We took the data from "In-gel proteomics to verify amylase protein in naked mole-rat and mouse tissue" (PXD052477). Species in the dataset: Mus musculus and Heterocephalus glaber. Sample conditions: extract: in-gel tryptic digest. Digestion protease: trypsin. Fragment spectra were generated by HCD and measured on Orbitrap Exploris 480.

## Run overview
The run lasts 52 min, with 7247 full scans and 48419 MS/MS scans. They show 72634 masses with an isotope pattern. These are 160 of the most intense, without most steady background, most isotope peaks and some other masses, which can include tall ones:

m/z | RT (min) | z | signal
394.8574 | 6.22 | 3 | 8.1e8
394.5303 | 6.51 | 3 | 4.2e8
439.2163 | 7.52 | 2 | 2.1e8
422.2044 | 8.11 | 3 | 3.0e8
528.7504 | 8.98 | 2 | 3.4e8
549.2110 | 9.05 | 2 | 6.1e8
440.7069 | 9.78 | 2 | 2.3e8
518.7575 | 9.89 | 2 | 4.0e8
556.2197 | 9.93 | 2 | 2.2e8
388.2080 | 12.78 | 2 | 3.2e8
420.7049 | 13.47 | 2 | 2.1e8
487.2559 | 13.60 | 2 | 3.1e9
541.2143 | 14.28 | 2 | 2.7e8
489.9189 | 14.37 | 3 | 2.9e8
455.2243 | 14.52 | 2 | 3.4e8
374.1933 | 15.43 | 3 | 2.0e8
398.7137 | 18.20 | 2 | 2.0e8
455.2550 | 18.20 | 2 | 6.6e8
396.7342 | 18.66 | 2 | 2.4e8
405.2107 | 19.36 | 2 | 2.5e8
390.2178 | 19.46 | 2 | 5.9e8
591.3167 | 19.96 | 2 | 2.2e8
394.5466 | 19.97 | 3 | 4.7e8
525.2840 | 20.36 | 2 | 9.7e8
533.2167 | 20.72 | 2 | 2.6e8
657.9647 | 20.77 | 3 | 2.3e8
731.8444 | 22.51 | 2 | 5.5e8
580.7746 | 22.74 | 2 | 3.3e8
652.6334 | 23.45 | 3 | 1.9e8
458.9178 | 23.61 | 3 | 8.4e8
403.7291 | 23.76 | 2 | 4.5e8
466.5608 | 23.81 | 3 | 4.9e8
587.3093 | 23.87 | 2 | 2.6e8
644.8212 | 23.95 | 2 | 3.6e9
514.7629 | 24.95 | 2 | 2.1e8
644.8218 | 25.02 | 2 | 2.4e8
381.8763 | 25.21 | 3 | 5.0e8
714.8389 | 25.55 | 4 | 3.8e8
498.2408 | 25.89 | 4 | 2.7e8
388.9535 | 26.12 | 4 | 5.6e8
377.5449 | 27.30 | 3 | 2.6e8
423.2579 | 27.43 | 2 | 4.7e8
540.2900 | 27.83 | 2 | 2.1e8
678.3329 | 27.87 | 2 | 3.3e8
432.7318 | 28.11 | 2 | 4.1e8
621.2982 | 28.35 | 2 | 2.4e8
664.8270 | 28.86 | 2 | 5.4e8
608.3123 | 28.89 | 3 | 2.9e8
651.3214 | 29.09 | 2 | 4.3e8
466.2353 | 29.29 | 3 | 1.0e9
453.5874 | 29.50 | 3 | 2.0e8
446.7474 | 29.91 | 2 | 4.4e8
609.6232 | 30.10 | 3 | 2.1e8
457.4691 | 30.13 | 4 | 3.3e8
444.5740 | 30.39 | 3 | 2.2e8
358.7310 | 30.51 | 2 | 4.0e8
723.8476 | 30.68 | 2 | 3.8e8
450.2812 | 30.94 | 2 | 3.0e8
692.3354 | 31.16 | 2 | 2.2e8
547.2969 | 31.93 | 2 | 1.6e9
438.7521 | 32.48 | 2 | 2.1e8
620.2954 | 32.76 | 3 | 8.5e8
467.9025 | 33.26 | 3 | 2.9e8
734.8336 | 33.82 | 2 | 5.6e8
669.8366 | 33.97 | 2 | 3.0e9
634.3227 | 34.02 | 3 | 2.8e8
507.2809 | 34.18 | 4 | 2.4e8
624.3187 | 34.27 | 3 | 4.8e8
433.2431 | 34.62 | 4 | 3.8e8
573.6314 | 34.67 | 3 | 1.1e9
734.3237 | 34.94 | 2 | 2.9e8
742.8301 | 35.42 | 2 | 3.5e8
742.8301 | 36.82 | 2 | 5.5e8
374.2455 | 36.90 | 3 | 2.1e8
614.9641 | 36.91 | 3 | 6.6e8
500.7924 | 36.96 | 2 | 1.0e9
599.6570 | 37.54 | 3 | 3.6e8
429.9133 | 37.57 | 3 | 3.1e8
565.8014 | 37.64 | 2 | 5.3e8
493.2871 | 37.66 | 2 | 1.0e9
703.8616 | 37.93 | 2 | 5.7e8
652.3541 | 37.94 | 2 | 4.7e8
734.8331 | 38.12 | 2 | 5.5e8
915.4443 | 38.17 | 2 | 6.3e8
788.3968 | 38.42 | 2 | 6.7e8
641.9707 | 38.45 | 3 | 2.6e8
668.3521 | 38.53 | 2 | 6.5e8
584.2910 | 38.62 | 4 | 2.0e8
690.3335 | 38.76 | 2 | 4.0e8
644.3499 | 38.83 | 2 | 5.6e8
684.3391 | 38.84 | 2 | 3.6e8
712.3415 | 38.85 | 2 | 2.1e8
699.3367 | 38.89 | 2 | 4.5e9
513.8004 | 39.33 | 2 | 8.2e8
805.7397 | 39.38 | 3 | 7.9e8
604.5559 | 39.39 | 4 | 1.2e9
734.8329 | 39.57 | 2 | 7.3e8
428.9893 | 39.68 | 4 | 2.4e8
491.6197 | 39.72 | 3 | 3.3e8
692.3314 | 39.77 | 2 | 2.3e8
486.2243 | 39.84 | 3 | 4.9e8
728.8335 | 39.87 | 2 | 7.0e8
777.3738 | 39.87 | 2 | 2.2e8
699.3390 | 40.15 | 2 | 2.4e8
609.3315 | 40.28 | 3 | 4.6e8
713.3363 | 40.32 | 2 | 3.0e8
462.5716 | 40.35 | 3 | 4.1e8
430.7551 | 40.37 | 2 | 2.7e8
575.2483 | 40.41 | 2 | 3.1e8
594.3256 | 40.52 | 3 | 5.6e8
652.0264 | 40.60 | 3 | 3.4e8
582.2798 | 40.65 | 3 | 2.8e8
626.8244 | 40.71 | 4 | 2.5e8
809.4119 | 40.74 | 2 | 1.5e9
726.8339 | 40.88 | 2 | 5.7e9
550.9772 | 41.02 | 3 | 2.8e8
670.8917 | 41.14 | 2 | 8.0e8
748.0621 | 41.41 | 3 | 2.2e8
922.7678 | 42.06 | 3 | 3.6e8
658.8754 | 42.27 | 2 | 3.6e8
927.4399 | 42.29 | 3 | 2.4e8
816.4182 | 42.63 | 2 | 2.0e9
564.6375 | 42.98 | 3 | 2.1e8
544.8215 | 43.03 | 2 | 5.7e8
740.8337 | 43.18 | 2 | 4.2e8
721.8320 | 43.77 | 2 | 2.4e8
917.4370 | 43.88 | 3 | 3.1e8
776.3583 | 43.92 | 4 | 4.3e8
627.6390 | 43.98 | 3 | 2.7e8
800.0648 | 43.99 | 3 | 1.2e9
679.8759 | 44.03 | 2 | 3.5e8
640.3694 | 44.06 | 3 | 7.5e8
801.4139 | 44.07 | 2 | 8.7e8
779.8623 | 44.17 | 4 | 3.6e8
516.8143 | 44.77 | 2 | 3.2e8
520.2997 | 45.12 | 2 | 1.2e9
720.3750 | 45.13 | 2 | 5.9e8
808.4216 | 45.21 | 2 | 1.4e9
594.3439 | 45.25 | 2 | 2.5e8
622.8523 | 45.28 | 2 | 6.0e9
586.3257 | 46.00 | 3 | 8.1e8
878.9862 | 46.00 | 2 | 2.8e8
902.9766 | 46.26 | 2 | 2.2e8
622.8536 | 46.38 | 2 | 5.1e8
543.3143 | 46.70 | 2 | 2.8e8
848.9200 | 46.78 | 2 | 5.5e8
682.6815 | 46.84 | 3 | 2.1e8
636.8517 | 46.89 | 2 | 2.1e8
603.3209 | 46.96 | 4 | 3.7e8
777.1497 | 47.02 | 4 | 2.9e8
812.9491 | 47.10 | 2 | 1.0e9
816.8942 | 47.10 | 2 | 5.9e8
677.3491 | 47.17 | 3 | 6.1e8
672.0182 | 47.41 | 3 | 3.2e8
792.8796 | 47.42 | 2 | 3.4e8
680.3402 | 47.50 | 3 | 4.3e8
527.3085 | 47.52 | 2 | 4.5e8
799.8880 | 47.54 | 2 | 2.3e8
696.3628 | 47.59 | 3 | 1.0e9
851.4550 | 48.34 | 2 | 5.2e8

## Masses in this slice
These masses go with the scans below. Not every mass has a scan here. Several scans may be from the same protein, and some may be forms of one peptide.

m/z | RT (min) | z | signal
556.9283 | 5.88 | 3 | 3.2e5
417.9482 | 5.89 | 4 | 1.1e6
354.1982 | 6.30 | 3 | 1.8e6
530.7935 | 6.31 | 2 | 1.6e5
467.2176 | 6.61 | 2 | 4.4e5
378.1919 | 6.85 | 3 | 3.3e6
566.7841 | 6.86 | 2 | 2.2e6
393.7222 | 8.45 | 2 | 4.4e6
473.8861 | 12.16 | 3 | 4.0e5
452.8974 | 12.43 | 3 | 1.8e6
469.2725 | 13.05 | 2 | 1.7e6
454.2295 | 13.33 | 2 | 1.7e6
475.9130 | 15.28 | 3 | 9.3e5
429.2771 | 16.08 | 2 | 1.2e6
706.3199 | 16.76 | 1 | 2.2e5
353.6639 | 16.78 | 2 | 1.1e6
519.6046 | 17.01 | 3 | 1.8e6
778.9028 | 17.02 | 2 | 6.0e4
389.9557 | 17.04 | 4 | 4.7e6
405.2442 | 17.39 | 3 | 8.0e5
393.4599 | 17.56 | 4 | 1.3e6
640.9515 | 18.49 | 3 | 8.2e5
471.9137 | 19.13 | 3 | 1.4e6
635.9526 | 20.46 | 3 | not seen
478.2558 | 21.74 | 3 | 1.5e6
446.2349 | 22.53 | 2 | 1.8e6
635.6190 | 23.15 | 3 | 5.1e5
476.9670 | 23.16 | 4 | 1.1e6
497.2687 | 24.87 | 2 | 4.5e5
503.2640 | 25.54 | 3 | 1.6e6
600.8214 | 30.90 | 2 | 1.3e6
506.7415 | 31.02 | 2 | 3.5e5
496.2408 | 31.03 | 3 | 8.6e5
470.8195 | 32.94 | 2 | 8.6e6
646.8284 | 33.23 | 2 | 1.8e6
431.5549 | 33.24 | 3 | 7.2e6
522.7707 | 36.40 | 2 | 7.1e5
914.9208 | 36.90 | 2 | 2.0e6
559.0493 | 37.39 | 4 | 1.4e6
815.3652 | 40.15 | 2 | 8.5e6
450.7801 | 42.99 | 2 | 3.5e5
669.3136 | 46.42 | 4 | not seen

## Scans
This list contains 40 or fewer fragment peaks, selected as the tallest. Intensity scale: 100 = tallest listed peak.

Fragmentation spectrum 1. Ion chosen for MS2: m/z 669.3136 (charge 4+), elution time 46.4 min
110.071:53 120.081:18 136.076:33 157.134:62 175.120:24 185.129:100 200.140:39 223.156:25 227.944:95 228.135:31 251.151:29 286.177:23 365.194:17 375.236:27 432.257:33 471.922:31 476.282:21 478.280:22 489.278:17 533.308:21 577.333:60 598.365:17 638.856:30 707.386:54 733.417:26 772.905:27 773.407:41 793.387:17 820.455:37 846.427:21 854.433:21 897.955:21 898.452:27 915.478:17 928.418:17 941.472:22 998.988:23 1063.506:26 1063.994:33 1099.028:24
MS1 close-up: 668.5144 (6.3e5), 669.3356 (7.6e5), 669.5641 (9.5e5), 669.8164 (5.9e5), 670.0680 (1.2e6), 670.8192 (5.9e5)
Fragment annotation: none made
Proposed peptide: unknown

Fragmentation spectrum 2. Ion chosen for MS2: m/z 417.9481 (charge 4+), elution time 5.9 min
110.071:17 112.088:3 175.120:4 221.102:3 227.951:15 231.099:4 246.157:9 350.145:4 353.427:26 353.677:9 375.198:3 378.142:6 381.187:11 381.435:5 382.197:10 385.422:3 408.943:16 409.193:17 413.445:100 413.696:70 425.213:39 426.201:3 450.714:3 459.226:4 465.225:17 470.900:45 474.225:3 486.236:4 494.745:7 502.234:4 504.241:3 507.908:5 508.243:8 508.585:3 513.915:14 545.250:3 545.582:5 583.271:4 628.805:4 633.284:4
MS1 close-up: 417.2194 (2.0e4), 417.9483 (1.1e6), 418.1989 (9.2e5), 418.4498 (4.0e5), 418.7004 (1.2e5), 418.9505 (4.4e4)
Fragment annotation: [(110.071, "immonium H"), (112.088, "immonium R-NH3"), (175.120, "y1"), (231.099, "a2"), (246.157, "y2"), (353.427, "y11++++"), (353.677, "y11++++ iso1"), (375.198, "y3"), (378.142, "b3-H2O"), (382.197, "y9+++"), (413.445, "precursor-H2O++++"), (413.696, "precursor-NH3++++"), (425.213, "y10+++"), (450.714, "y7-NH3++"), (459.226, "y7++"), (470.900, "y11+++"), (486.236, "y4-H2O"), (494.745, "y8++"), (504.241, "y4"), (513.915, "y12+++"), (583.271, "b9++"), (628.805, "y10-NH3++"), (633.284, "y5")]
Proposed peptide: EEHERAQREEEAR
Estimated probability: 99%
Protein: Hsc70-interacting protein (St13, Q99L47, Mus musculus)

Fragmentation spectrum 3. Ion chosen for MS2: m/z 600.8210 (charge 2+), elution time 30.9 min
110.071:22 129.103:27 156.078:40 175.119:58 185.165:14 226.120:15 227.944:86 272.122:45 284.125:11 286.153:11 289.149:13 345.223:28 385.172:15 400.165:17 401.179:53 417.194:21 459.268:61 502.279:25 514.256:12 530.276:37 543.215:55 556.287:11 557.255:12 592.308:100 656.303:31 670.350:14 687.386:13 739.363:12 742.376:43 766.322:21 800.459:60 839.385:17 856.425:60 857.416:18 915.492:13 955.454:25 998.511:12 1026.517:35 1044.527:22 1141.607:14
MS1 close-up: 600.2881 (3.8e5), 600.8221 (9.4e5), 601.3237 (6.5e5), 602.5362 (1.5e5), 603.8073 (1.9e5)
Fragment annotation: [(175.119, "y1"), (286.153, "b2"), (345.223, "y3"), (401.179, "b3"), (459.268, "y4"), (514.256, "b4"), (592.308, "precursor-NH3++"), (670.350, "y6-NH3"), (687.386, "y6"), (742.376, "b6"), (800.459, "y7"), (839.385, "b7-NH3"), (856.425, "b7"), (915.492, "y8"), (1026.517, "b9"), (1044.527, "y9")]
Proposed peptide: REDLLN(deam)NVAR
Estimated probability: 95%
Protein: 4-aminobutyrate aminotransferase, mitochondrial (Abat, P61922, Mus musculus)

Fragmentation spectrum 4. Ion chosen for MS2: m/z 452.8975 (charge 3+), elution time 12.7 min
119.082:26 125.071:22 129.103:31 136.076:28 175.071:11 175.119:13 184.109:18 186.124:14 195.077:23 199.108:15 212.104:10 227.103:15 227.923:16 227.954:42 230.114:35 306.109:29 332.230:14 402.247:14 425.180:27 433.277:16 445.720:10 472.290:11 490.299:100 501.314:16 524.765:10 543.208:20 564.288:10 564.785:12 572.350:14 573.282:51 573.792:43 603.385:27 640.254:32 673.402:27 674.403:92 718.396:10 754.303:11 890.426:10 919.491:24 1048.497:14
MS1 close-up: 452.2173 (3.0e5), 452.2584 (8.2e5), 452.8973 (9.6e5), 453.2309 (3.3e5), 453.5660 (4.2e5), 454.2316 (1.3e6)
Fragment annotation: [(129.103, "y1-H2O"), (184.109, "a2"), (195.077, "b2-NH3"), (212.104, "b2"), (332.230, "y3"), (433.277, "y4"), (472.290, "y5-H2O"), (490.299, "y5"), (524.765, "y10++"), (543.208, "internal PENSD"), (564.288, "y11-H2O++"), (564.785, "y11-NH3++"), (573.282, "y11++"), (603.385, "y6"), (640.254, "internal PPENSD"), (718.396, "y7"), (754.303, "b7"), (919.491, "y9")]
Proposed peptide: NPPENSDIGTGKK
Estimated probability: 99%
Protein: Eukaryotic translation initiation factor 5 (Eif5, P59325, Mus musculus)
Looks chimeric with: TQTAVVQR, charge 2, m/z 451.76; its peaks: y1 175.119, b2 230.114, y3 402.247, y4 501.314, y5 572.350, y6 673.402

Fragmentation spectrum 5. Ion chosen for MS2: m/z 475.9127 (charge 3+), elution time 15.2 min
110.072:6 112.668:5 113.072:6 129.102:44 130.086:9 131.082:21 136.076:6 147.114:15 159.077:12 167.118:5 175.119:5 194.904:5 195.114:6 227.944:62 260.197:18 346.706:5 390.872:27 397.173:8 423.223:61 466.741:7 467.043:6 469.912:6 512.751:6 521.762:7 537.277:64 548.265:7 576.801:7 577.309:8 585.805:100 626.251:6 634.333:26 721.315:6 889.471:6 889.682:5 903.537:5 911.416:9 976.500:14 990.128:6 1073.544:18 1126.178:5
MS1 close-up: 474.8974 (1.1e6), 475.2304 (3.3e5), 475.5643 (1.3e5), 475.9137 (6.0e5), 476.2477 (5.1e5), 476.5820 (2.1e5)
Fragment annotation: [(129.102, "y1-H2O"), (130.086, "y1-NH3"), (131.082, "a2"), (147.114, "y1"), (159.077, "b2"), (167.118, "internal PP-CO"), (195.114, "internal PP"), (260.197, "y2"), (390.872, "y10+++"), (397.173, "internal PPSD"), (423.223, "y11+++"), (469.912, "precursor-H2O+++"), (537.277, "b6"), (576.801, "y10-H2O++"), (585.805, "y10++"), (634.333, "y11++"), (889.471, "y7"), (976.500, "y8"), (1073.544, "y9")]
Proposed peptide: GTPPPSDQEKELK
Estimated probability: 99%
Protein: Serine beta-lactamase-like protein LACTB, mitochondrial (Lactb, Q9EP89, Mus musculus)

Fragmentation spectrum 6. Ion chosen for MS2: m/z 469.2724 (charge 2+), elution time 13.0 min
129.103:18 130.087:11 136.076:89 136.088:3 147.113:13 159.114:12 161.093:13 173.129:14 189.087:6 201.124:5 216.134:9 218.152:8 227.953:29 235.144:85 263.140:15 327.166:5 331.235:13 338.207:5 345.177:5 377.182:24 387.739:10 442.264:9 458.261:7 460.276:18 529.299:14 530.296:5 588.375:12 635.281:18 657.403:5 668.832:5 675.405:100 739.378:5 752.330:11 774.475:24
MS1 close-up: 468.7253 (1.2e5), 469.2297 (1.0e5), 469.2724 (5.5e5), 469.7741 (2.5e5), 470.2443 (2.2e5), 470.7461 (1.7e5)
Fragment annotation: [(129.103, "y1-H2O"), (130.087, "y1-NH3"), (136.076, "immonium Y"), (147.113, "y1"), (201.124, "y2-NH3"), (216.134, "internal SK"), (218.152, "y2"), (235.144, "a2"), (263.140, "b2"), (327.166, "internal SKE-H2O"), (331.235, "y3"), (338.207, "y6++"), (345.177, "internal SKE"), (387.739, "y7++"), (442.264, "y4-H2O"), (458.261, "internal SKEL"), (460.276, "y4"), (588.375, "y5"), (675.405, "y6"), (774.475, "y7")]
Proposed peptide: YVSKELAK
Estimated probability: 99%
Protein: Eukaryotic translation initiation factor 5 (Eif5, P59325, Mus musculus)

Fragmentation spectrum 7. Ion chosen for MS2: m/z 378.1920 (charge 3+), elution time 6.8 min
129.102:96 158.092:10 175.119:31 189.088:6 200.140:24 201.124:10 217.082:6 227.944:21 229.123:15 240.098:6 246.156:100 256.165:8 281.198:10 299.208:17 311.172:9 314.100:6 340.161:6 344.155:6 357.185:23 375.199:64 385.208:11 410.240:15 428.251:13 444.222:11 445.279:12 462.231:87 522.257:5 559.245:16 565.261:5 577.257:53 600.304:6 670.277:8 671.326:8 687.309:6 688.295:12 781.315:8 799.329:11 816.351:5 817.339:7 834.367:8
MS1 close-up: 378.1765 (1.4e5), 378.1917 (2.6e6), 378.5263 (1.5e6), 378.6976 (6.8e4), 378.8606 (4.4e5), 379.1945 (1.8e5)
Fragment annotation: [(158.092, "y1-NH3"), (175.119, "y1"), (189.088, "internal SE-CO"), (200.140, "b2"), (217.082, "internal SE"), (246.156, "y2"), (281.198, "b3-H2O"), (299.208, "b3"), (344.155, "y6-H2O++"), (357.185, "y3-H2O"), (375.199, "y3"), (410.240, "b4-H2O"), (428.251, "b4"), (444.222, "y4-H2O"), (462.231, "y4"), (522.257, "y9-H2O++"), (559.245, "y5-H2O"), (577.257, "y5"), (687.309, "y6-H2O"), (688.295, "y6-NH3"), (816.351, "y7-H2O"), (817.339, "y7-NH3"), (834.367, "y7")]
Proposed peptide: AKVEQDSEAR
Estimated probability: 99%
Protein: Serine beta-lactamase-like protein LACTB, mitochondrial (Lactb, Q9EP89, Mus musculus)

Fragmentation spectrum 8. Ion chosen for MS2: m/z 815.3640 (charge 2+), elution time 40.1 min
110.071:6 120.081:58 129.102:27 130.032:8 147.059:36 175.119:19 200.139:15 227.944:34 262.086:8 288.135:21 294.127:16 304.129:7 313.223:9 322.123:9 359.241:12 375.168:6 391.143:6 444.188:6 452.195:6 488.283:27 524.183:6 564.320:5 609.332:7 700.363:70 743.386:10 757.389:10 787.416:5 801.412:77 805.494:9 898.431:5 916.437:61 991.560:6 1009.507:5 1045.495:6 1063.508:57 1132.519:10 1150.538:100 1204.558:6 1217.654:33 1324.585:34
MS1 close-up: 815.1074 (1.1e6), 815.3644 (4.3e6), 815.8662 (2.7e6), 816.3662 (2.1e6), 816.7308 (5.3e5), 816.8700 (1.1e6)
Fragment annotation: [(120.081, "immonium F"), (175.119, "y1"), (262.086, "internal C(pam)S"), (288.135, "b3-H2O"), (294.127, "internal FC(pam)-CO"), (322.123, "internal FC(pam)"), (359.241, "y3"), (488.283, "y4"), (524.183, "internal C(pam)SFD"), (700.363, "y6"), (801.412, "y7"), (898.431, "y8-H2O"), (916.437, "y8"), (1045.495, "y9-H2O"), (1063.508, "y9"), (1132.519, "y10-H2O"), (1150.538, "y10"), (1324.585, "y11")]
Proposed peptide: GTFC(pam)SFDTPDEAIR
Estimated probability: 90%
Protein: 4-aminobutyrate aminotransferase, mitochondrial (Abat, P61922, Mus musculus)

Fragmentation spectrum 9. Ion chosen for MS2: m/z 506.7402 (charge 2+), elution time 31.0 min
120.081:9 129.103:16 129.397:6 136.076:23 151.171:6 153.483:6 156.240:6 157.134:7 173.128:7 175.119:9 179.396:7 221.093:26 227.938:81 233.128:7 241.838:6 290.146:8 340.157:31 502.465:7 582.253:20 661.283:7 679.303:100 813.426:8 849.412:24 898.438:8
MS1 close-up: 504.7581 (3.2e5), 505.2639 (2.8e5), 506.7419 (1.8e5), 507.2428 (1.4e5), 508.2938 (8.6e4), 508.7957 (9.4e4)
Fragment annotation: [(136.076, "immonium Y"), (175.119, "y1"), (221.093, "b2"), (290.146, "y2"), (340.157, "y5++"), (582.253, "y4"), (679.303, "y5"), (849.412, "y7")]
Proposed peptide: YGLPYEDR
Estimated probability: 99%
Protein: Matrix metalloproteinase-17 (Mmp17, Q9R0S3, Mus musculus)

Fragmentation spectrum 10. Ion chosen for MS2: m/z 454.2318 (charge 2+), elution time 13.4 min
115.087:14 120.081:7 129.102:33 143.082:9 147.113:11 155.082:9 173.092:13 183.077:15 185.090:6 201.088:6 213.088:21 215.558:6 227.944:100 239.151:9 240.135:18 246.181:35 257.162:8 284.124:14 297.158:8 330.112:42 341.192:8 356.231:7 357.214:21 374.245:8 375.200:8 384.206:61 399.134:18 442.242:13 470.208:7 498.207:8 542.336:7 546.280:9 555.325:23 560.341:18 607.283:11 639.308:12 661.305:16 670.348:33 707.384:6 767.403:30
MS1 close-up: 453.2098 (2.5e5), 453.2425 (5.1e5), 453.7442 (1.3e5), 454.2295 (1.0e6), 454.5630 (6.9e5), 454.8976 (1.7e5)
Fragment annotation: [(173.092, "a2"), (183.077, "b2-H2O"), (201.088, "b2"), (246.181, "y2"), (284.124, "b3-CH4SO"), (330.112, "b3-H2O"), (356.231, "y3-H2O"), (357.214, "y3-NH3"), (374.245, "y3"), (542.336, "y5-H2O"), (560.341, "y5"), (707.384, "y6")]
Proposed peptide: EAM(ox)SVQKV
Estimated probability: 98%
Protein: NADP-dependent malic enzyme, mitochondrial (Me3, Q8BMF3, Mus musculus)

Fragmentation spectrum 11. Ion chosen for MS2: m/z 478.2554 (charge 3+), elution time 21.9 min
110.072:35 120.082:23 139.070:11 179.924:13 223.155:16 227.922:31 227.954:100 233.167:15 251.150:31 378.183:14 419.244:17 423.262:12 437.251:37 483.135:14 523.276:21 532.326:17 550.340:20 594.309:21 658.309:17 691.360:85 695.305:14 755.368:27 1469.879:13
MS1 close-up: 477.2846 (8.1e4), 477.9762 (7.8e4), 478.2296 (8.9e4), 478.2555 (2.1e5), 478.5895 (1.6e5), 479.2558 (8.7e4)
Fragment annotation: [(110.072, "immonium H"), (223.155, "a2"), (251.150, "b2"), (378.183, "y6++"), (419.244, "b4-H2O"), (437.251, "b4"), (523.276, "y4-CH4SO"), (532.326, "b5-H2O"), (550.340, "b5"), (594.309, "y5-CH4SO"), (658.309, "y5"), (691.360, "y6-CH4SO"), (755.368, "y6")]
Proposed peptide: HLVSLQPAQM(ox)HR
Estimated probability: 90%
Protein: Matrix metalloproteinase-17 (Mmp17, Q9R0S3, Mus musculus)

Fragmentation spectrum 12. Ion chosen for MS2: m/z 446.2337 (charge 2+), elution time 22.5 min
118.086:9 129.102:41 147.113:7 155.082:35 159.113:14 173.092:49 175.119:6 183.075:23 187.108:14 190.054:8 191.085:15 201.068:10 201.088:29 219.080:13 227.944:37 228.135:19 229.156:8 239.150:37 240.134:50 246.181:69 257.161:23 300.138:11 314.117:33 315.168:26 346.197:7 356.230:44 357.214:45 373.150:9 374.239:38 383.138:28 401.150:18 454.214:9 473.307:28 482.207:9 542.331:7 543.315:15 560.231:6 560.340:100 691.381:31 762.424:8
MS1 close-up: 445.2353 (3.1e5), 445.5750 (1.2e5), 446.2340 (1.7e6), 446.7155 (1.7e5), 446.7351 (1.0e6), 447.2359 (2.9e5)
Against scan 10, the neutral mass is about 16.00 Da lighter. Shared peaks include scan 10's b2, y2, y3 and y5. Moved by the same mass: scan 10's y6 to 691.381.
Fragment annotation: [(118.086, "y1"), (159.113, "internal SV-CO"), (173.092, "a2"), (183.075, "b2-H2O"), (187.108, "internal SV"), (191.085, "internal MS-CO"), (201.068, "internal MS-H2O"), (201.088, "b2"), (219.080, "internal MS"), (228.135, "internal VQ"), (229.156, "y2-NH3"), (246.181, "y2"), (257.161, "internal QK"), (314.117, "b3-H2O"), (315.168, "internal SVQ"), (346.197, "y6++"), (356.230, "y3-H2O"), (357.214, "y3-NH3"), (374.239, "y3"), (401.150, "b4-H2O"), (473.307, "y4"), (542.331, "y5-H2O"), (543.315, "y5-NH3"), (560.340, "y5"), (691.381, "y6"), (762.424, "y7")]
Proposed peptide: EAMSVQKV
Estimated probability: 99%
Protein: NADP-dependent malic enzyme, mitochondrial (Me3, Q8BMF3, Mus musculus)

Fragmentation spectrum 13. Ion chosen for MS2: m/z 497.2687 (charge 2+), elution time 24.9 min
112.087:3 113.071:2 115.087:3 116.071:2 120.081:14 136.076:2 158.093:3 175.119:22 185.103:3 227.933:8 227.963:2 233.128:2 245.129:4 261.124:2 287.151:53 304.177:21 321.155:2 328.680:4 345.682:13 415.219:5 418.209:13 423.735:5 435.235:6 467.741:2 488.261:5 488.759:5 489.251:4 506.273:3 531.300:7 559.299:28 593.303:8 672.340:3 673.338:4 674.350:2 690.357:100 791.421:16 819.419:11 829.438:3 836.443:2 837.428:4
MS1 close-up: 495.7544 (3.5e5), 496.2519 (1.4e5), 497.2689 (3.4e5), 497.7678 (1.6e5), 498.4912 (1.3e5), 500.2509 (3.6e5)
Fragment annotation: [(112.087, "immonium R-NH3"), (120.081, "immonium F"), (136.076, "immonium Y"), (158.093, "y1-NH3"), (175.119, "y1"), (233.128, "internal PY-CO"), (245.129, "y4-NH3++"), (261.124, "internal PY"), (287.151, "b2-NH3"), (304.177, "b2"), (321.155, "y2-NH3"), (328.680, "b6++"), (345.682, "y6++"), (415.219, "y7-NH3++"), (418.209, "y3-NH3"), (423.735, "y7++"), (435.235, "y3"), (488.261, "b4"), (488.759, "precursor-NH3++"), (506.273, "y4"), (559.299, "b5"), (593.303, "y5"), (690.357, "y6"), (791.421, "a7"), (819.419, "b7"), (829.438, "y7-NH3")]
Proposed peptide: FRPSAPYR
Estimated probability: 99%
Protein: 4-aminobutyrate aminotransferase, mitochondrial (Abat, P61922, Mus musculus)

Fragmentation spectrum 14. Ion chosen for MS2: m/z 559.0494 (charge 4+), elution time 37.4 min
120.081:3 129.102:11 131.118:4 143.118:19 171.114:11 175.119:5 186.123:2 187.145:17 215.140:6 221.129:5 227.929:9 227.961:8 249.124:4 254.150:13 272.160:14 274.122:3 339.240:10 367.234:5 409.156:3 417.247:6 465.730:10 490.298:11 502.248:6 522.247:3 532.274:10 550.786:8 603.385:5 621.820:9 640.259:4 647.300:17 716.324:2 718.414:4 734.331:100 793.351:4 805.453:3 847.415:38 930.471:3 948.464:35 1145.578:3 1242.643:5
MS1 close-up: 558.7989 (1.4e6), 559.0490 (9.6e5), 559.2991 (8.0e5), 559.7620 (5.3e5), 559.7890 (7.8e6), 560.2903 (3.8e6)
Fragment annotation: [(120.081, "immonium F"), (129.102, "y1-H2O"), (274.122, "b2"), (490.298, "y5"), (522.247, "b4"), (603.385, "y6"), (621.820, "y12++"), (718.414, "y7"), (805.453, "y8"), (1145.578, "y11"), (1242.643, "y12")]
Proposed peptide: LC(cam)TFILKNPPENSDIGTGKK at M+1
Estimated probability: 90%
Protein: Eukaryotic translation initiation factor 5 (Eif5, P59325, Mus musculus)

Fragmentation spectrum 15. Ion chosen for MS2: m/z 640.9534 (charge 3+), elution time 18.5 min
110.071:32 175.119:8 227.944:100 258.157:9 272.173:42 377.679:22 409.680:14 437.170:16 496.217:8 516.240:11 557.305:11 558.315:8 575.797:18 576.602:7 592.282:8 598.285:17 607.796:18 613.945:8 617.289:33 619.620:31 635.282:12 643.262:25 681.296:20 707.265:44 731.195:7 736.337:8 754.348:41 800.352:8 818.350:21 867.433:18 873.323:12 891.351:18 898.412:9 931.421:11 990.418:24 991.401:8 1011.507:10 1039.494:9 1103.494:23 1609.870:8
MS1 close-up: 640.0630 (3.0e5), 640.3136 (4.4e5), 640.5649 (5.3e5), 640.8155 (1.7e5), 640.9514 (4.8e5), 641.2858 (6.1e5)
Fragment annotation: [(110.071, "immonium H"), (175.119, "y1"), (258.157, "y2-CH4SO"), (377.679, "y6-CH4SO++"), (409.680, "y6++"), (437.170, "b7-H2O++"), (516.240, "y4-CH4SO"), (575.797, "y10-CH4SO++"), (607.796, "y10++"), (617.289, "y5-CH4SO"), (619.620, "precursor-CH4SO+++"), (635.282, "precursor-NH3+++"), (643.262, "b5-CH4SO"), (681.296, "y5"), (707.265, "b5"), (754.348, "y6-CH4SO"), (800.352, "b13++"), (818.350, "y6"), (867.433, "y7-CH4SO"), (873.323, "b7-H2O"), (891.351, "b7"), (931.421, "y7"), (990.418, "b8"), (1103.494, "b9")]
Proposed peptide: M(ox)C(cam)RQDPSVLHTEEM(ox)R
Estimated probability: 99%
Protein: Hsc70-interacting protein (St13, Q99L47, Mus musculus)

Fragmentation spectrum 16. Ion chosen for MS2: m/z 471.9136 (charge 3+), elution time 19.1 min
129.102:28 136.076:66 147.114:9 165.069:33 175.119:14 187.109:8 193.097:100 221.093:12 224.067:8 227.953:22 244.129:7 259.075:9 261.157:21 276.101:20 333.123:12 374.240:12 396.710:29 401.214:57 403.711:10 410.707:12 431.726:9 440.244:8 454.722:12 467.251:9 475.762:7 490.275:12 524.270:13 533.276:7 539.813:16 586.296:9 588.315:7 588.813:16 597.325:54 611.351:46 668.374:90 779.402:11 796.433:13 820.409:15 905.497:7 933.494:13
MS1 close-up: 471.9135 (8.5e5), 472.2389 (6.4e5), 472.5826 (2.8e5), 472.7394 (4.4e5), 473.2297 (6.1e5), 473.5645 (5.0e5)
Fragment annotation: [(129.102, "y1-H2O"), (136.076, "immonium Y"), (147.114, "y1"), (193.097, "a2"), (221.093, "b2"), (244.129, "y2-NH3"), (261.157, "y2"), (374.240, "y3"), (490.275, "y8++"), (539.813, "y9++"), (588.315, "y10-H2O++"), (588.813, "y10-NH3++"), (597.325, "y10++")]
Proposed peptide: GYDVTRNPHLNK
Estimated probability: 99%
Protein: NADP-dependent malic enzyme, mitochondrial (Me3, Q8BMF3, Mus musculus)
Looks chimeric with: M(ox)QGPIPER, charge 2, m/z 472.24; its peaks: y1 175.119, b2 276.101, b3 333.123, y3 401.214, y5 611.351, y6 668.374, y7 796.433

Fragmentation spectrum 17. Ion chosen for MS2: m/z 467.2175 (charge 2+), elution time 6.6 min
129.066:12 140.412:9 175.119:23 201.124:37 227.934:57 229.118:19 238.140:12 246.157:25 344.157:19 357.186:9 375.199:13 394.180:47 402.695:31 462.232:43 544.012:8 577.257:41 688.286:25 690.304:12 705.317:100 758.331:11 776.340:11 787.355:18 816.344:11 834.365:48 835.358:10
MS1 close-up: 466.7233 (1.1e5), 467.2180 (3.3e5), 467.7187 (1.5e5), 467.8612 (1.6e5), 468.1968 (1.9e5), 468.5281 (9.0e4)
Against scan 7, the neutral mass is about 199.13 Da lighter. The peaks in common include scan 7's y1, y2, y3, y4, y5 and y7. Moved by the same mass: scan 7's b4 to 229.118 (b2 here).
Fragment annotation: [(175.119, "y1"), (201.124, "a2"), (229.118, "b2"), (246.157, "y2"), (344.157, "y6-H2O++"), (357.186, "y3-H2O"), (375.199, "y3"), (462.232, "y4"), (577.257, "y5"), (688.286, "b6"), (705.317, "y6"), (816.344, "y7-H2O"), (834.365, "y7")]
Proposed peptide: VEQDSEAR
Estimated probability: 99%
Protein: Serine beta-lactamase-like protein LACTB, mitochondrial (Lactb, Q9EP89, Mus musculus)

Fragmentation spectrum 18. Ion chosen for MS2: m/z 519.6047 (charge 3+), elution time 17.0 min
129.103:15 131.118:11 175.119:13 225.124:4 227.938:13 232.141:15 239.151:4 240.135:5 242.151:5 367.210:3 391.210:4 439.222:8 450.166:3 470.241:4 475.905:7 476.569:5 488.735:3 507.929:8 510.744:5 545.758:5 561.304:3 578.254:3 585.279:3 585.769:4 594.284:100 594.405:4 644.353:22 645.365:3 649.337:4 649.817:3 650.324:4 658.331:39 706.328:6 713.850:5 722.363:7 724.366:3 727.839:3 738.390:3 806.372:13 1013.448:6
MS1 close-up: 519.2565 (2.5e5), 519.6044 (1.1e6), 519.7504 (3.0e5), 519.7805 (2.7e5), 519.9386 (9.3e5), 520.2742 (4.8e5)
Fragment annotation: [(175.119, "y1"), (225.124, "b2-NH3"), (242.151, "b2"), (439.222, "y11+++"), (488.735, "y8++"), (545.758, "y9++"), (585.279, "y10-H2O++"), (585.769, "y10-NH3++"), (594.284, "y10++"), (649.817, "y11-NH3++"), (650.324, "y11-NH3++ iso1"), (658.331, "y11++"), (713.850, "y12-NH3++"), (722.363, "y12++")]
Proposed peptide: LQKPNAAIRDC(cam)DR
Estimated probability: 99%
Protein: Hsc70-interacting protein (St13, Q99L47, Mus musculus)

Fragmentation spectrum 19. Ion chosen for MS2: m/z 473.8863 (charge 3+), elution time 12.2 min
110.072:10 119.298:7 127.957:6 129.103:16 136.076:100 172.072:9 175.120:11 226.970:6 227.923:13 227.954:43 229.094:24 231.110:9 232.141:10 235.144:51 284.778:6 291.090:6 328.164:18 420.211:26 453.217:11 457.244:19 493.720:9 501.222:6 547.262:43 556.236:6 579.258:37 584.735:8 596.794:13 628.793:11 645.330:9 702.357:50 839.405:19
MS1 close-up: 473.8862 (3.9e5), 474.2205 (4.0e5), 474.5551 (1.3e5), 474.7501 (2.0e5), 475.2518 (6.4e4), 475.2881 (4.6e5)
Fragment annotation: [(110.072, "immonium H"), (136.076, "immonium Y"), (172.072, "internal GN"), (175.120, "y1"), (232.141, "y2"), (235.144, "a2"), (420.211, "y8++"), (493.720, "y9++"), (547.262, "y11-CH4SO++"), (579.258, "y11++"), (596.794, "y12-CH4SO++"), (628.793, "y12++"), (645.330, "y6"), (702.357, "y7"), (839.405, "y8")]
Proposed peptide: YVGNM(ox)HGNEAVGR
Estimated probability: 99%
Protein: Carboxypeptidase E (CPE, A0A0N8ESM0, Heterocephalus glaber)

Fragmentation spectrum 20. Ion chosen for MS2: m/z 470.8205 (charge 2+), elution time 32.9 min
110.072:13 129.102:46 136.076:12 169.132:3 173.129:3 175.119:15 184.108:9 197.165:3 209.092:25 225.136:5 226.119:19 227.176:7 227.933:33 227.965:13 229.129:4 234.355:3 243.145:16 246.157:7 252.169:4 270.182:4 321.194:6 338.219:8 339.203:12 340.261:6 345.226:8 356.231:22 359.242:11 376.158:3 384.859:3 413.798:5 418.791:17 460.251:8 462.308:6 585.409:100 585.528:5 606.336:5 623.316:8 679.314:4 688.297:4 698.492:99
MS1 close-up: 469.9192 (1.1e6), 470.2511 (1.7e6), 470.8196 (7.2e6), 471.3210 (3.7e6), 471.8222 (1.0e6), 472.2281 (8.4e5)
Fragment annotation: [(175.119, "y1"), (225.136, "b2-H2O"), (226.119, "b2-NH3"), (227.176, "internal LI"), (229.129, "y2-NH3"), (243.145, "b2"), (246.157, "y2"), (338.219, "b3-H2O"), (339.203, "b3-NH3"), (340.261, "internal LIL"), (356.231, "b3"), (359.242, "y3"), (413.798, "y7++"), (462.308, "precursor-NH3++"), (585.409, "y5"), (698.492, "y6")]
Proposed peptide: NKLILIAR
Estimated probability: 99%
Protein: 4-aminobutyrate aminotransferase, mitochondrial (Abat, P61922, Mus musculus)

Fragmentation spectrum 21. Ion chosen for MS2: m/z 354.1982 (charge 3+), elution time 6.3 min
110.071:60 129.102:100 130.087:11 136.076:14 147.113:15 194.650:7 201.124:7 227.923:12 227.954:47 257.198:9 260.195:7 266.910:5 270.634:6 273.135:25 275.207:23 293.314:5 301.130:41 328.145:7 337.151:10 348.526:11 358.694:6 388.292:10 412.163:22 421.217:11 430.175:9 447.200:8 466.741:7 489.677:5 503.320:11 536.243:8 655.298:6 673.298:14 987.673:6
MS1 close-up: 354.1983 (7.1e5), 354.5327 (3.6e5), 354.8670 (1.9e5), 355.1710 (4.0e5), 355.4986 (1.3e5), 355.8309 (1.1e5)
Fragment annotation: [(110.071, "immonium H"), (129.102, "y1-H2O"), (130.087, "y1-NH3"), (136.076, "immonium Y"), (147.113, "y1"), (194.650, "y3++"), (257.198, "y2-H2O"), (270.634, "b4-H2O++"), (273.135, "a2"), (275.207, "y2"), (301.130, "b2"), (328.145, "b5-H2O++"), (337.151, "b5++"), (348.526, "precursor-NH3+++"), (388.292, "y3"), (412.163, "b3-H2O"), (430.175, "b3"), (503.320, "y4"), (673.298, "b5")]
Proposed peptide: HYEKDIKK
Estimated probability: 99%
Protein: Serine beta-lactamase-like protein LACTB, mitochondrial (Lactb, Q9EP89, Mus musculus)

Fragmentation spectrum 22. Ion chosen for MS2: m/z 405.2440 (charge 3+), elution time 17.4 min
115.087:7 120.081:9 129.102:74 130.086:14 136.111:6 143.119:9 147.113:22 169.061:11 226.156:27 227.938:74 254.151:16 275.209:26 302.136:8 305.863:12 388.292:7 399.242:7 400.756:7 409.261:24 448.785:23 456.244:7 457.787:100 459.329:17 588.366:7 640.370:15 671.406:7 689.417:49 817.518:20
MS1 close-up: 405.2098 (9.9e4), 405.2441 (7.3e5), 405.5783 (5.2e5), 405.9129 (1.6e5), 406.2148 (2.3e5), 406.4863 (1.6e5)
Fragment annotation: [(129.102, "y1-H2O"), (130.086, "y1-NH3"), (147.113, "y1"), (169.061, "b2-H2O"), (226.156, "internal PK"), (254.151, "b5-H2O++"), (275.209, "y2"), (302.136, "internal TEA"), (388.292, "y3"), (399.242, "precursor-H2O+++"), (409.261, "y7++"), (448.785, "y8-H2O++"), (456.244, "internal PKTE"), (457.787, "y8++"), (459.329, "y4"), (588.366, "y5"), (640.370, "internal PKTEAI"), (671.406, "y6-H2O"), (689.417, "y6"), (817.518, "y7")]
Proposed peptide: EGIPKTEAIKK
Estimated probability: 99%
Protein: NADP-dependent malic enzyme, mitochondrial (Me3, Q8BMF3, Mus musculus)

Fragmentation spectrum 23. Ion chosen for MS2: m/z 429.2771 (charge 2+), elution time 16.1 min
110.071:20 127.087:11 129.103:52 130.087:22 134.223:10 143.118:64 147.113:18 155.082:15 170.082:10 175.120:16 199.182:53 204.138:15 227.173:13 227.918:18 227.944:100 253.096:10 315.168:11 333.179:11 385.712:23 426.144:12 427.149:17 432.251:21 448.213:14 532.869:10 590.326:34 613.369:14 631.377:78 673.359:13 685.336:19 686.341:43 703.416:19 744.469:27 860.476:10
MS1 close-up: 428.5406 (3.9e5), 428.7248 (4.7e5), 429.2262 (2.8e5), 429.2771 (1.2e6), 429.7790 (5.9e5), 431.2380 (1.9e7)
Fragment annotation: [(129.103, "y1-H2O"), (130.087, "y1-NH3"), (147.113, "y1"), (199.182, "a2"), (204.138, "y2"), (227.173, "b2"), (315.168, "y3-H2O"), (333.179, "y3"), (432.251, "y4"), (613.369, "y6-H2O"), (631.377, "y6"), (744.469, "y7")]
Proposed peptide: LIAKVEGK
Estimated probability: 99%
Protein: Eukaryotic translation initiation factor 5 (Eif5, P59325, Mus musculus)

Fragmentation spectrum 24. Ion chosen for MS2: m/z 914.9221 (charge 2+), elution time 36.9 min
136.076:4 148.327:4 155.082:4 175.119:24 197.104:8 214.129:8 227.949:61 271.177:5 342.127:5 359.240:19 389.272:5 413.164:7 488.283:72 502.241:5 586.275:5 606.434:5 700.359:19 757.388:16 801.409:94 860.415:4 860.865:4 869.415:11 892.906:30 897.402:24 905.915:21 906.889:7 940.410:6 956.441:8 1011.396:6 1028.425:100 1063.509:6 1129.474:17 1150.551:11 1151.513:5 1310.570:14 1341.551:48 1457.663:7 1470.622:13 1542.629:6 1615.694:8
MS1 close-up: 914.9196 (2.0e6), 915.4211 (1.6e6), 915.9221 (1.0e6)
Against scan 8, this peptide measures about 199.12 Da heavier. Recurring here: that scan's y1, y3, y4, y6, y7 and y9.
Fragment annotation: [(175.119, "y1"), (197.104, "b2-NH3"), (214.129, "b2"), (271.177, "y2-NH3"), (342.127, "internal PDE"), (359.240, "y3"), (413.164, "internal PDEA"), (488.283, "y4"), (502.241, "b5-NH3"), (700.359, "y6"), (801.409, "y7"), (905.915, "precursor-H2O++"), (1011.396, "b9-NH3"), (1028.425, "b9"), (1063.509, "y9"), (1129.474, "b10"), (1310.570, "y11"), (1341.551, "b12"), (1615.694, "y14")]
Proposed peptide: GRGTFC(cam)SFDTPDEAIR
Estimated probability: 99%
Protein: 4-aminobutyrate aminotransferase, mitochondrial (Abat, P61922, Mus musculus)

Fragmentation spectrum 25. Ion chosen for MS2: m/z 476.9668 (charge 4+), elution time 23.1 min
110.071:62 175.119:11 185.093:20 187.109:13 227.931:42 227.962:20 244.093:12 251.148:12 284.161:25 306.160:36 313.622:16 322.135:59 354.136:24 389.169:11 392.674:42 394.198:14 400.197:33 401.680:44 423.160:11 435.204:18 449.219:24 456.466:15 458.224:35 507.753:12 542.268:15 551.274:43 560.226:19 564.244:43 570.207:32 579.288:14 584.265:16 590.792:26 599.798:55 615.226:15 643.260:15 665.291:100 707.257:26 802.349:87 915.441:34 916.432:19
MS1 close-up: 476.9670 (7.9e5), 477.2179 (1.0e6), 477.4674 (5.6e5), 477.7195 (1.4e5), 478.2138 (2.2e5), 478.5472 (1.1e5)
Against scan 15, this peptide measures about 16.00 Da lighter. Recurring here: that scan's b5 and y1. Shifted by that mass, divided by the ion's charge: that scan's y5 to 665.291, y6 to 802.349, y6++ to 401.680, y7 to 915.441, y10++ to 599.798.
Fragment annotation: [(110.071, "immonium H"), (175.119, "y1"), (185.093, "internal PS"), (187.109, "internal SV"), (244.093, "internal QD"), (284.161, "internal PSV"), (306.160, "y2"), (354.136, "b5++"), (392.674, "y6-H2O++"), (400.197, "y10+++"), (401.680, "y6++"), (435.204, "y3"), (449.219, "y7-H2O++"), (458.224, "y7++"), (507.753, "y8++"), (542.268, "y9-H2O++"), (551.274, "y9++"), (560.226, "internal C(cam)RQD"), (564.244, "y4"), (590.792, "y10-H2O++"), (599.798, "y10++"), (643.260, "b5-CH4SO"), (665.291, "y5"), (707.257, "b5"), (802.349, "y6"), (915.441, "y7")]
Proposed peptide: M(ox)C(cam)RQDPSVLHTEEMR
Estimated probability: 99%
Protein: Hsc70-interacting protein (St13, Q99L47, Mus musculus)

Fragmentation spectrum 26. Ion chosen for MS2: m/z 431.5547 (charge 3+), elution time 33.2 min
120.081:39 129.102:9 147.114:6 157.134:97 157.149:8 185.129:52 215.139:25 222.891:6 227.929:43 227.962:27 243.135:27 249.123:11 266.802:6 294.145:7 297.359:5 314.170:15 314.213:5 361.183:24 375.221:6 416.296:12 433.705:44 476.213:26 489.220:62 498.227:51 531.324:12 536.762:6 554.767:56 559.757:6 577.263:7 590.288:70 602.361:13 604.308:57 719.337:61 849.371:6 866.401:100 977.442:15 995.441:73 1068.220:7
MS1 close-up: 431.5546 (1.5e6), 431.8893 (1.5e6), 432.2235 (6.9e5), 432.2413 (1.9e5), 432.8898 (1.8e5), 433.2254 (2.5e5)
Fragment annotation: [(120.081, "immonium F"), (157.134, "a2"), (185.129, "b2"), (215.139, "internal LE-CO"), (243.135, "internal LE"), (294.145, "y5-NH3++"), (314.170, "internal ALE"), (361.183, "y3"), (433.705, "y7++"), (476.213, "y4"), (489.220, "y8-H2O++"), (498.227, "y8++"), (554.767, "y9++"), (590.288, "y10++"), (604.308, "y5"), (719.337, "y6"), (849.371, "y7-NH3"), (866.401, "y7"), (977.442, "y8-H2O"), (995.441, "y8")]
Proposed peptide: IALEFDKDRAD
Estimated probability: 99%
Protein: Serine beta-lactamase-like protein LACTB, mitochondrial (Lactb, Q9EP89, Mus musculus)

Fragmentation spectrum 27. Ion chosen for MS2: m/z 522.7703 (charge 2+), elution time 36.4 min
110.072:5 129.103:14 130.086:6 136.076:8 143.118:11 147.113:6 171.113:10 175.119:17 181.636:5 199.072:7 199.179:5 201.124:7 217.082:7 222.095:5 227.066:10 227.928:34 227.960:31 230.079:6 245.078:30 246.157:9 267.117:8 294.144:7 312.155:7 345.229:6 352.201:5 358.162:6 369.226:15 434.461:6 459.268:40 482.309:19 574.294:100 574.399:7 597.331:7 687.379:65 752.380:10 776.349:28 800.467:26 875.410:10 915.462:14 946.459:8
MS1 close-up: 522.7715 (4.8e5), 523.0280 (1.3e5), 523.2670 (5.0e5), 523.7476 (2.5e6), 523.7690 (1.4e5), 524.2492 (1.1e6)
Relative to scan 3, this peptide measures about 156.10 Da lighter. Recurring here: scan 3's y1, y3, y4, y6 and y7. Shifted by that mass: that scan's b3 to 245.078 (b2 here), b4 to 358.162 (b3 here).
Fragment annotation: [(143.118, "internal VA-CO"), (171.113, "internal VA"), (175.119, "y1"), (217.082, "a2"), (227.066, "b2-H2O"), (230.079, "internal N(deam)N"), (245.078, "b2"), (246.157, "y2"), (345.229, "y3"), (358.162, "b3"), (459.268, "y4"), (574.294, "y5"), (687.379, "y6"), (800.467, "y7")]
Proposed peptide: EDLLN(deam)NVAR
Estimated probability: 95%
Protein: 4-aminobutyrate aminotransferase, mitochondrial (Abat, P61922, Mus musculus)

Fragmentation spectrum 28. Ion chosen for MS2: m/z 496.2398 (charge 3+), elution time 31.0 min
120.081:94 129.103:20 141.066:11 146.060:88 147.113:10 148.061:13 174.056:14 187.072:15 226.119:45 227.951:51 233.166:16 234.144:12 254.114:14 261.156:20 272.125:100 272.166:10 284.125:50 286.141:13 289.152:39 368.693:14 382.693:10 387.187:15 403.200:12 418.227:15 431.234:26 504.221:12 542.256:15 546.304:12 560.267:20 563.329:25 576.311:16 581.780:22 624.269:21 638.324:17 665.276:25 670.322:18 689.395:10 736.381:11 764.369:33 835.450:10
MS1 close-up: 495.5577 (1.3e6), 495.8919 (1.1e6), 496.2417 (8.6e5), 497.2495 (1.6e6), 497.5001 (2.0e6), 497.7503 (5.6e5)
Fragment annotation: [(120.081, "immonium F"), (129.103, "y1-H2O"), (147.113, "y1"), (233.166, "a2"), (261.156, "b2"), (382.693, "b5++"), (504.221, "internal REW(diox)"), (546.304, "b4"), (560.267, "y6-CH4SO"), (624.269, "y6"), (638.324, "y11-CH4SO++"), (670.322, "y11++"), (736.381, "a5"), (764.369, "b5")]
Proposed peptide: FLREW(diox)VESM(ox)GGK
Estimated probability: 90%
Protein: Hsc70-interacting protein (St13, Q99L47, Mus musculus)

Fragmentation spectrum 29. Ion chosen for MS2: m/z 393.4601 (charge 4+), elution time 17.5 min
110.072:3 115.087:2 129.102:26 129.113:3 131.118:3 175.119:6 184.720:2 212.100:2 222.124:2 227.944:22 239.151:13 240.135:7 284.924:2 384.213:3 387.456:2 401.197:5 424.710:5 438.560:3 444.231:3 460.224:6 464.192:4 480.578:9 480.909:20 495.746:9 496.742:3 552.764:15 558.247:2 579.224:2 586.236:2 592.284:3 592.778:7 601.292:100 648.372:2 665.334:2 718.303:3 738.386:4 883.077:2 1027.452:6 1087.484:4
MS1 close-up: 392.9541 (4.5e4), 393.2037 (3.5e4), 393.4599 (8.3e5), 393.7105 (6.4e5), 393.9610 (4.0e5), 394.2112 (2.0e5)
Fragment annotation: none made
Proposed peptide: no confident match

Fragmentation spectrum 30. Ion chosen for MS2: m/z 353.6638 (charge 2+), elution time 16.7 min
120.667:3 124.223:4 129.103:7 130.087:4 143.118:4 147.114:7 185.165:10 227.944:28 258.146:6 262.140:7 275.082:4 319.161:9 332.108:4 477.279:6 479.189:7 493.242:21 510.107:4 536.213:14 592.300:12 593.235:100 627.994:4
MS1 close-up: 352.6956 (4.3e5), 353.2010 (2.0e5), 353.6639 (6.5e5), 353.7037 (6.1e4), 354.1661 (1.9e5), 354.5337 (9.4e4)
Fragment annotation: [(129.103, "y1-H2O"), (130.087, "y1-NH3"), (143.118, "a2"), (147.114, "y1"), (262.140, "y2"), (275.082, "internal GGC(cam)"), (319.161, "y3"), (479.189, "y4"), (536.213, "y5"), (593.235, "y6")]
Proposed peptide: LGGC(cam)GDK
Estimated probability: 99%
Protein: 4-aminobutyrate aminotransferase, mitochondrial (Abat, P61922, Mus musculus)

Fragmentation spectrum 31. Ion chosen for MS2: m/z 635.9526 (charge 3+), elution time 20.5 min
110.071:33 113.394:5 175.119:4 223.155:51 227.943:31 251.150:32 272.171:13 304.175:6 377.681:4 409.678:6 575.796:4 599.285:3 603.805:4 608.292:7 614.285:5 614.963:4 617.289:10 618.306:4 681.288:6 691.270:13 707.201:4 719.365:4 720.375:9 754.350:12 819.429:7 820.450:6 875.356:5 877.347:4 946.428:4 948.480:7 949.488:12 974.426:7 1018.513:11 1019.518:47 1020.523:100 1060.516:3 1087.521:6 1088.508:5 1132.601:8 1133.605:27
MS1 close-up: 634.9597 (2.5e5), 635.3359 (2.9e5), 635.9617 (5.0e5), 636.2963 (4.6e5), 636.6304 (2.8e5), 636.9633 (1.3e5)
Fragment annotation: [(110.071, "immonium H"), (175.119, "y1"), (377.681, "y6-CH4SO++"), (409.678, "y6++"), (599.285, "y10-NH3++"), (617.289, "y5-CH4SO"), (681.288, "y5"), (691.270, "b5"), (754.350, "y6-CH4SO"), (875.356, "b7"), (946.428, "a8"), (974.426, "b8"), (1087.521, "b9")]
Proposed peptide: MC(cam)RQDPSVLHTEEM(ox)R at M+1
Estimated probability: 85%
Close rivals: something unlisted [15%]
Protein: Hsc70-interacting protein (St13, Q99L47, Mus musculus)

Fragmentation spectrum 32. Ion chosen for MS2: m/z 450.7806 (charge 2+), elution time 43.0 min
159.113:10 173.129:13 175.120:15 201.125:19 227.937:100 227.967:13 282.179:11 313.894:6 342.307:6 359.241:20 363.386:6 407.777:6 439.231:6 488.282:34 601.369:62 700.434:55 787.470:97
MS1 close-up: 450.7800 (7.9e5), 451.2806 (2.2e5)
Fragment annotation: [(173.129, "a2"), (175.120, "y1"), (201.125, "b2"), (282.179, "b3-H2O"), (359.241, "y3"), (488.282, "y4"), (601.369, "y5"), (700.434, "y6"), (787.470, "y7")]
Proposed peptide: ISVLEALR
Estimated probability: 99%
Protein: ATPase family AAA domain-containing protein 3A (GW7_21674, G5ATP4, Heterocephalus glaber)

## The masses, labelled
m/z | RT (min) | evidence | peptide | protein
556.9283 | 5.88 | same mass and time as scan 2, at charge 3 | EEHERAQREEEAR | St13
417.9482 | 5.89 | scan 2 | EEHERAQREEEAR | St13
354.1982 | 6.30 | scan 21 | HYEKDIKK | Lactb
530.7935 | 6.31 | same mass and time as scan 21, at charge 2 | HYEKDIKK | Lactb
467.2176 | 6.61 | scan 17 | VEQDSEAR | Lactb
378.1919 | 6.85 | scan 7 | AKVEQDSEAR | Lactb
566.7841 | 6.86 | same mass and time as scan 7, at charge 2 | AKVEQDSEAR | Lactb
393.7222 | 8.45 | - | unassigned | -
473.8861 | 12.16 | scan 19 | YVGNM(ox)HGNEAVGR | CPE
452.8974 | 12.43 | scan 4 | NPPENSDIGTGKK | Eif5
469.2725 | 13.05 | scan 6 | YVSKELAK | Eif5
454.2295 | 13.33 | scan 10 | EAM(ox)SVQKV | Me3
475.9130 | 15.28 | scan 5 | GTPPPSDQEKELK | Lactb
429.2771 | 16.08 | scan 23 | LIAKVEGK | Eif5
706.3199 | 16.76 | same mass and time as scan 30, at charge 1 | LGGC(cam)GDK | Abat
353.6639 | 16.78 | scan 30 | LGGC(cam)GDK | Abat
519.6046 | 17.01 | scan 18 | LQKPNAAIRDC(cam)DR | St13
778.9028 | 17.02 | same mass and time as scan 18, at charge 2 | LQKPNAAIRDC(cam)DR | St13
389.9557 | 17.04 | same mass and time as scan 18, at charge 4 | LQKPNAAIRDC(cam)DR | St13
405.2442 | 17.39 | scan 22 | EGIPKTEAIKK | Me3
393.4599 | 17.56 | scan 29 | unassigned | -
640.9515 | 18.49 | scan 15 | M(ox)C(cam)RQDPSVLHTEEM(ox)R | St13
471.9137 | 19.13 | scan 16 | GYDVTRNPHLNK | Me3
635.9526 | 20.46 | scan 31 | MC(cam)RQDPSVLHTEEM(ox)R at M+1 | St13
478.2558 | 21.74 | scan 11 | HLVSLQPAQM(ox)HR | Mmp17
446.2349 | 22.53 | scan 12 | EAMSVQKV | Me3
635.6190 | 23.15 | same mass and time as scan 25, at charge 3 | M(ox)C(cam)RQDPSVLHTEEMR | St13
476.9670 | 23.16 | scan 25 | M(ox)C(cam)RQDPSVLHTEEMR | St13
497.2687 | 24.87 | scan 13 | FRPSAPYR | Abat
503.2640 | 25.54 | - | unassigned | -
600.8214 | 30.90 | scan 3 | REDLLN(deam)NVAR | Abat
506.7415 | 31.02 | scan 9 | YGLPYEDR | Mmp17
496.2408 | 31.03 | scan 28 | FLREW(diox)VESM(ox)GGK | St13
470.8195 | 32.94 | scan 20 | NKLILIAR | Abat
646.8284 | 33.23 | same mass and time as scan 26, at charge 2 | IALEFDKDRAD | Lactb
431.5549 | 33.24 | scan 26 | IALEFDKDRAD | Lactb
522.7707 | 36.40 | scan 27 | EDLLN(deam)NVAR | Abat
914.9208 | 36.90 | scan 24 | GRGTFC(cam)SFDTPDEAIR | Abat
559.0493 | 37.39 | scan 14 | LC(cam)TFILKNPPENSDIGTGKK at M+1 | Eif5
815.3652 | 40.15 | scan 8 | GTFC(pam)SFDTPDEAIR | Abat
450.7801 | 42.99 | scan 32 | ISVLEALR | ATPase family AAA domain-containing protein 3A (G5ATP4)
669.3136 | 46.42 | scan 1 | unassigned | -

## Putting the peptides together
- Scans 2, 15, 18, 25, 28 and 31: 4 peptides of Hsc70-interacting protein (St13, Q99L47, Mus musculus). These scans cover residues 15-41, 160-172 and 258-270 of its 371 residues.
- Scans 3, 8, 13, 20, 24, 27 and 30: 7 peptides of 4-aminobutyrate aminotransferase, mitochondrial (Abat, P61922, Mus musculus). These scans cover residues 370-377, 401-410, 435-458 and 464-470 of its 500 residues.
- Scans 4, 6, 14 and 23: 4 peptides of Eukaryotic translation initiation factor 5 (Eif5, P59325, Mus musculus). These scans cover residues 21-28, 137-156 and 360-367 of its 429 residues.
- Scans 5, 7, 17, 21 and 26: 5 peptides of Serine beta-lactamase-like protein LACTB, mitochondrial (Lactb, Q9EP89, Mus musculus). These scans cover residues 220-227, 242-254, 269-278 and 541-551 of its 551 residues.
- Scans 9 and 11: 2 peptides of Matrix metalloproteinase-17 (Mmp17, Q9R0S3, Mus musculus). These scans cover residues 279-286 and 366-377 of its 578 residues.
- Scans 10, 12, 16 and 22: 3 peptides of NADP-dependent malic enzyme, mitochondrial (Me3, Q8BMF3, Mus musculus). These scans cover residues 50-61, 355-365 and 597-604 of its 604 residues.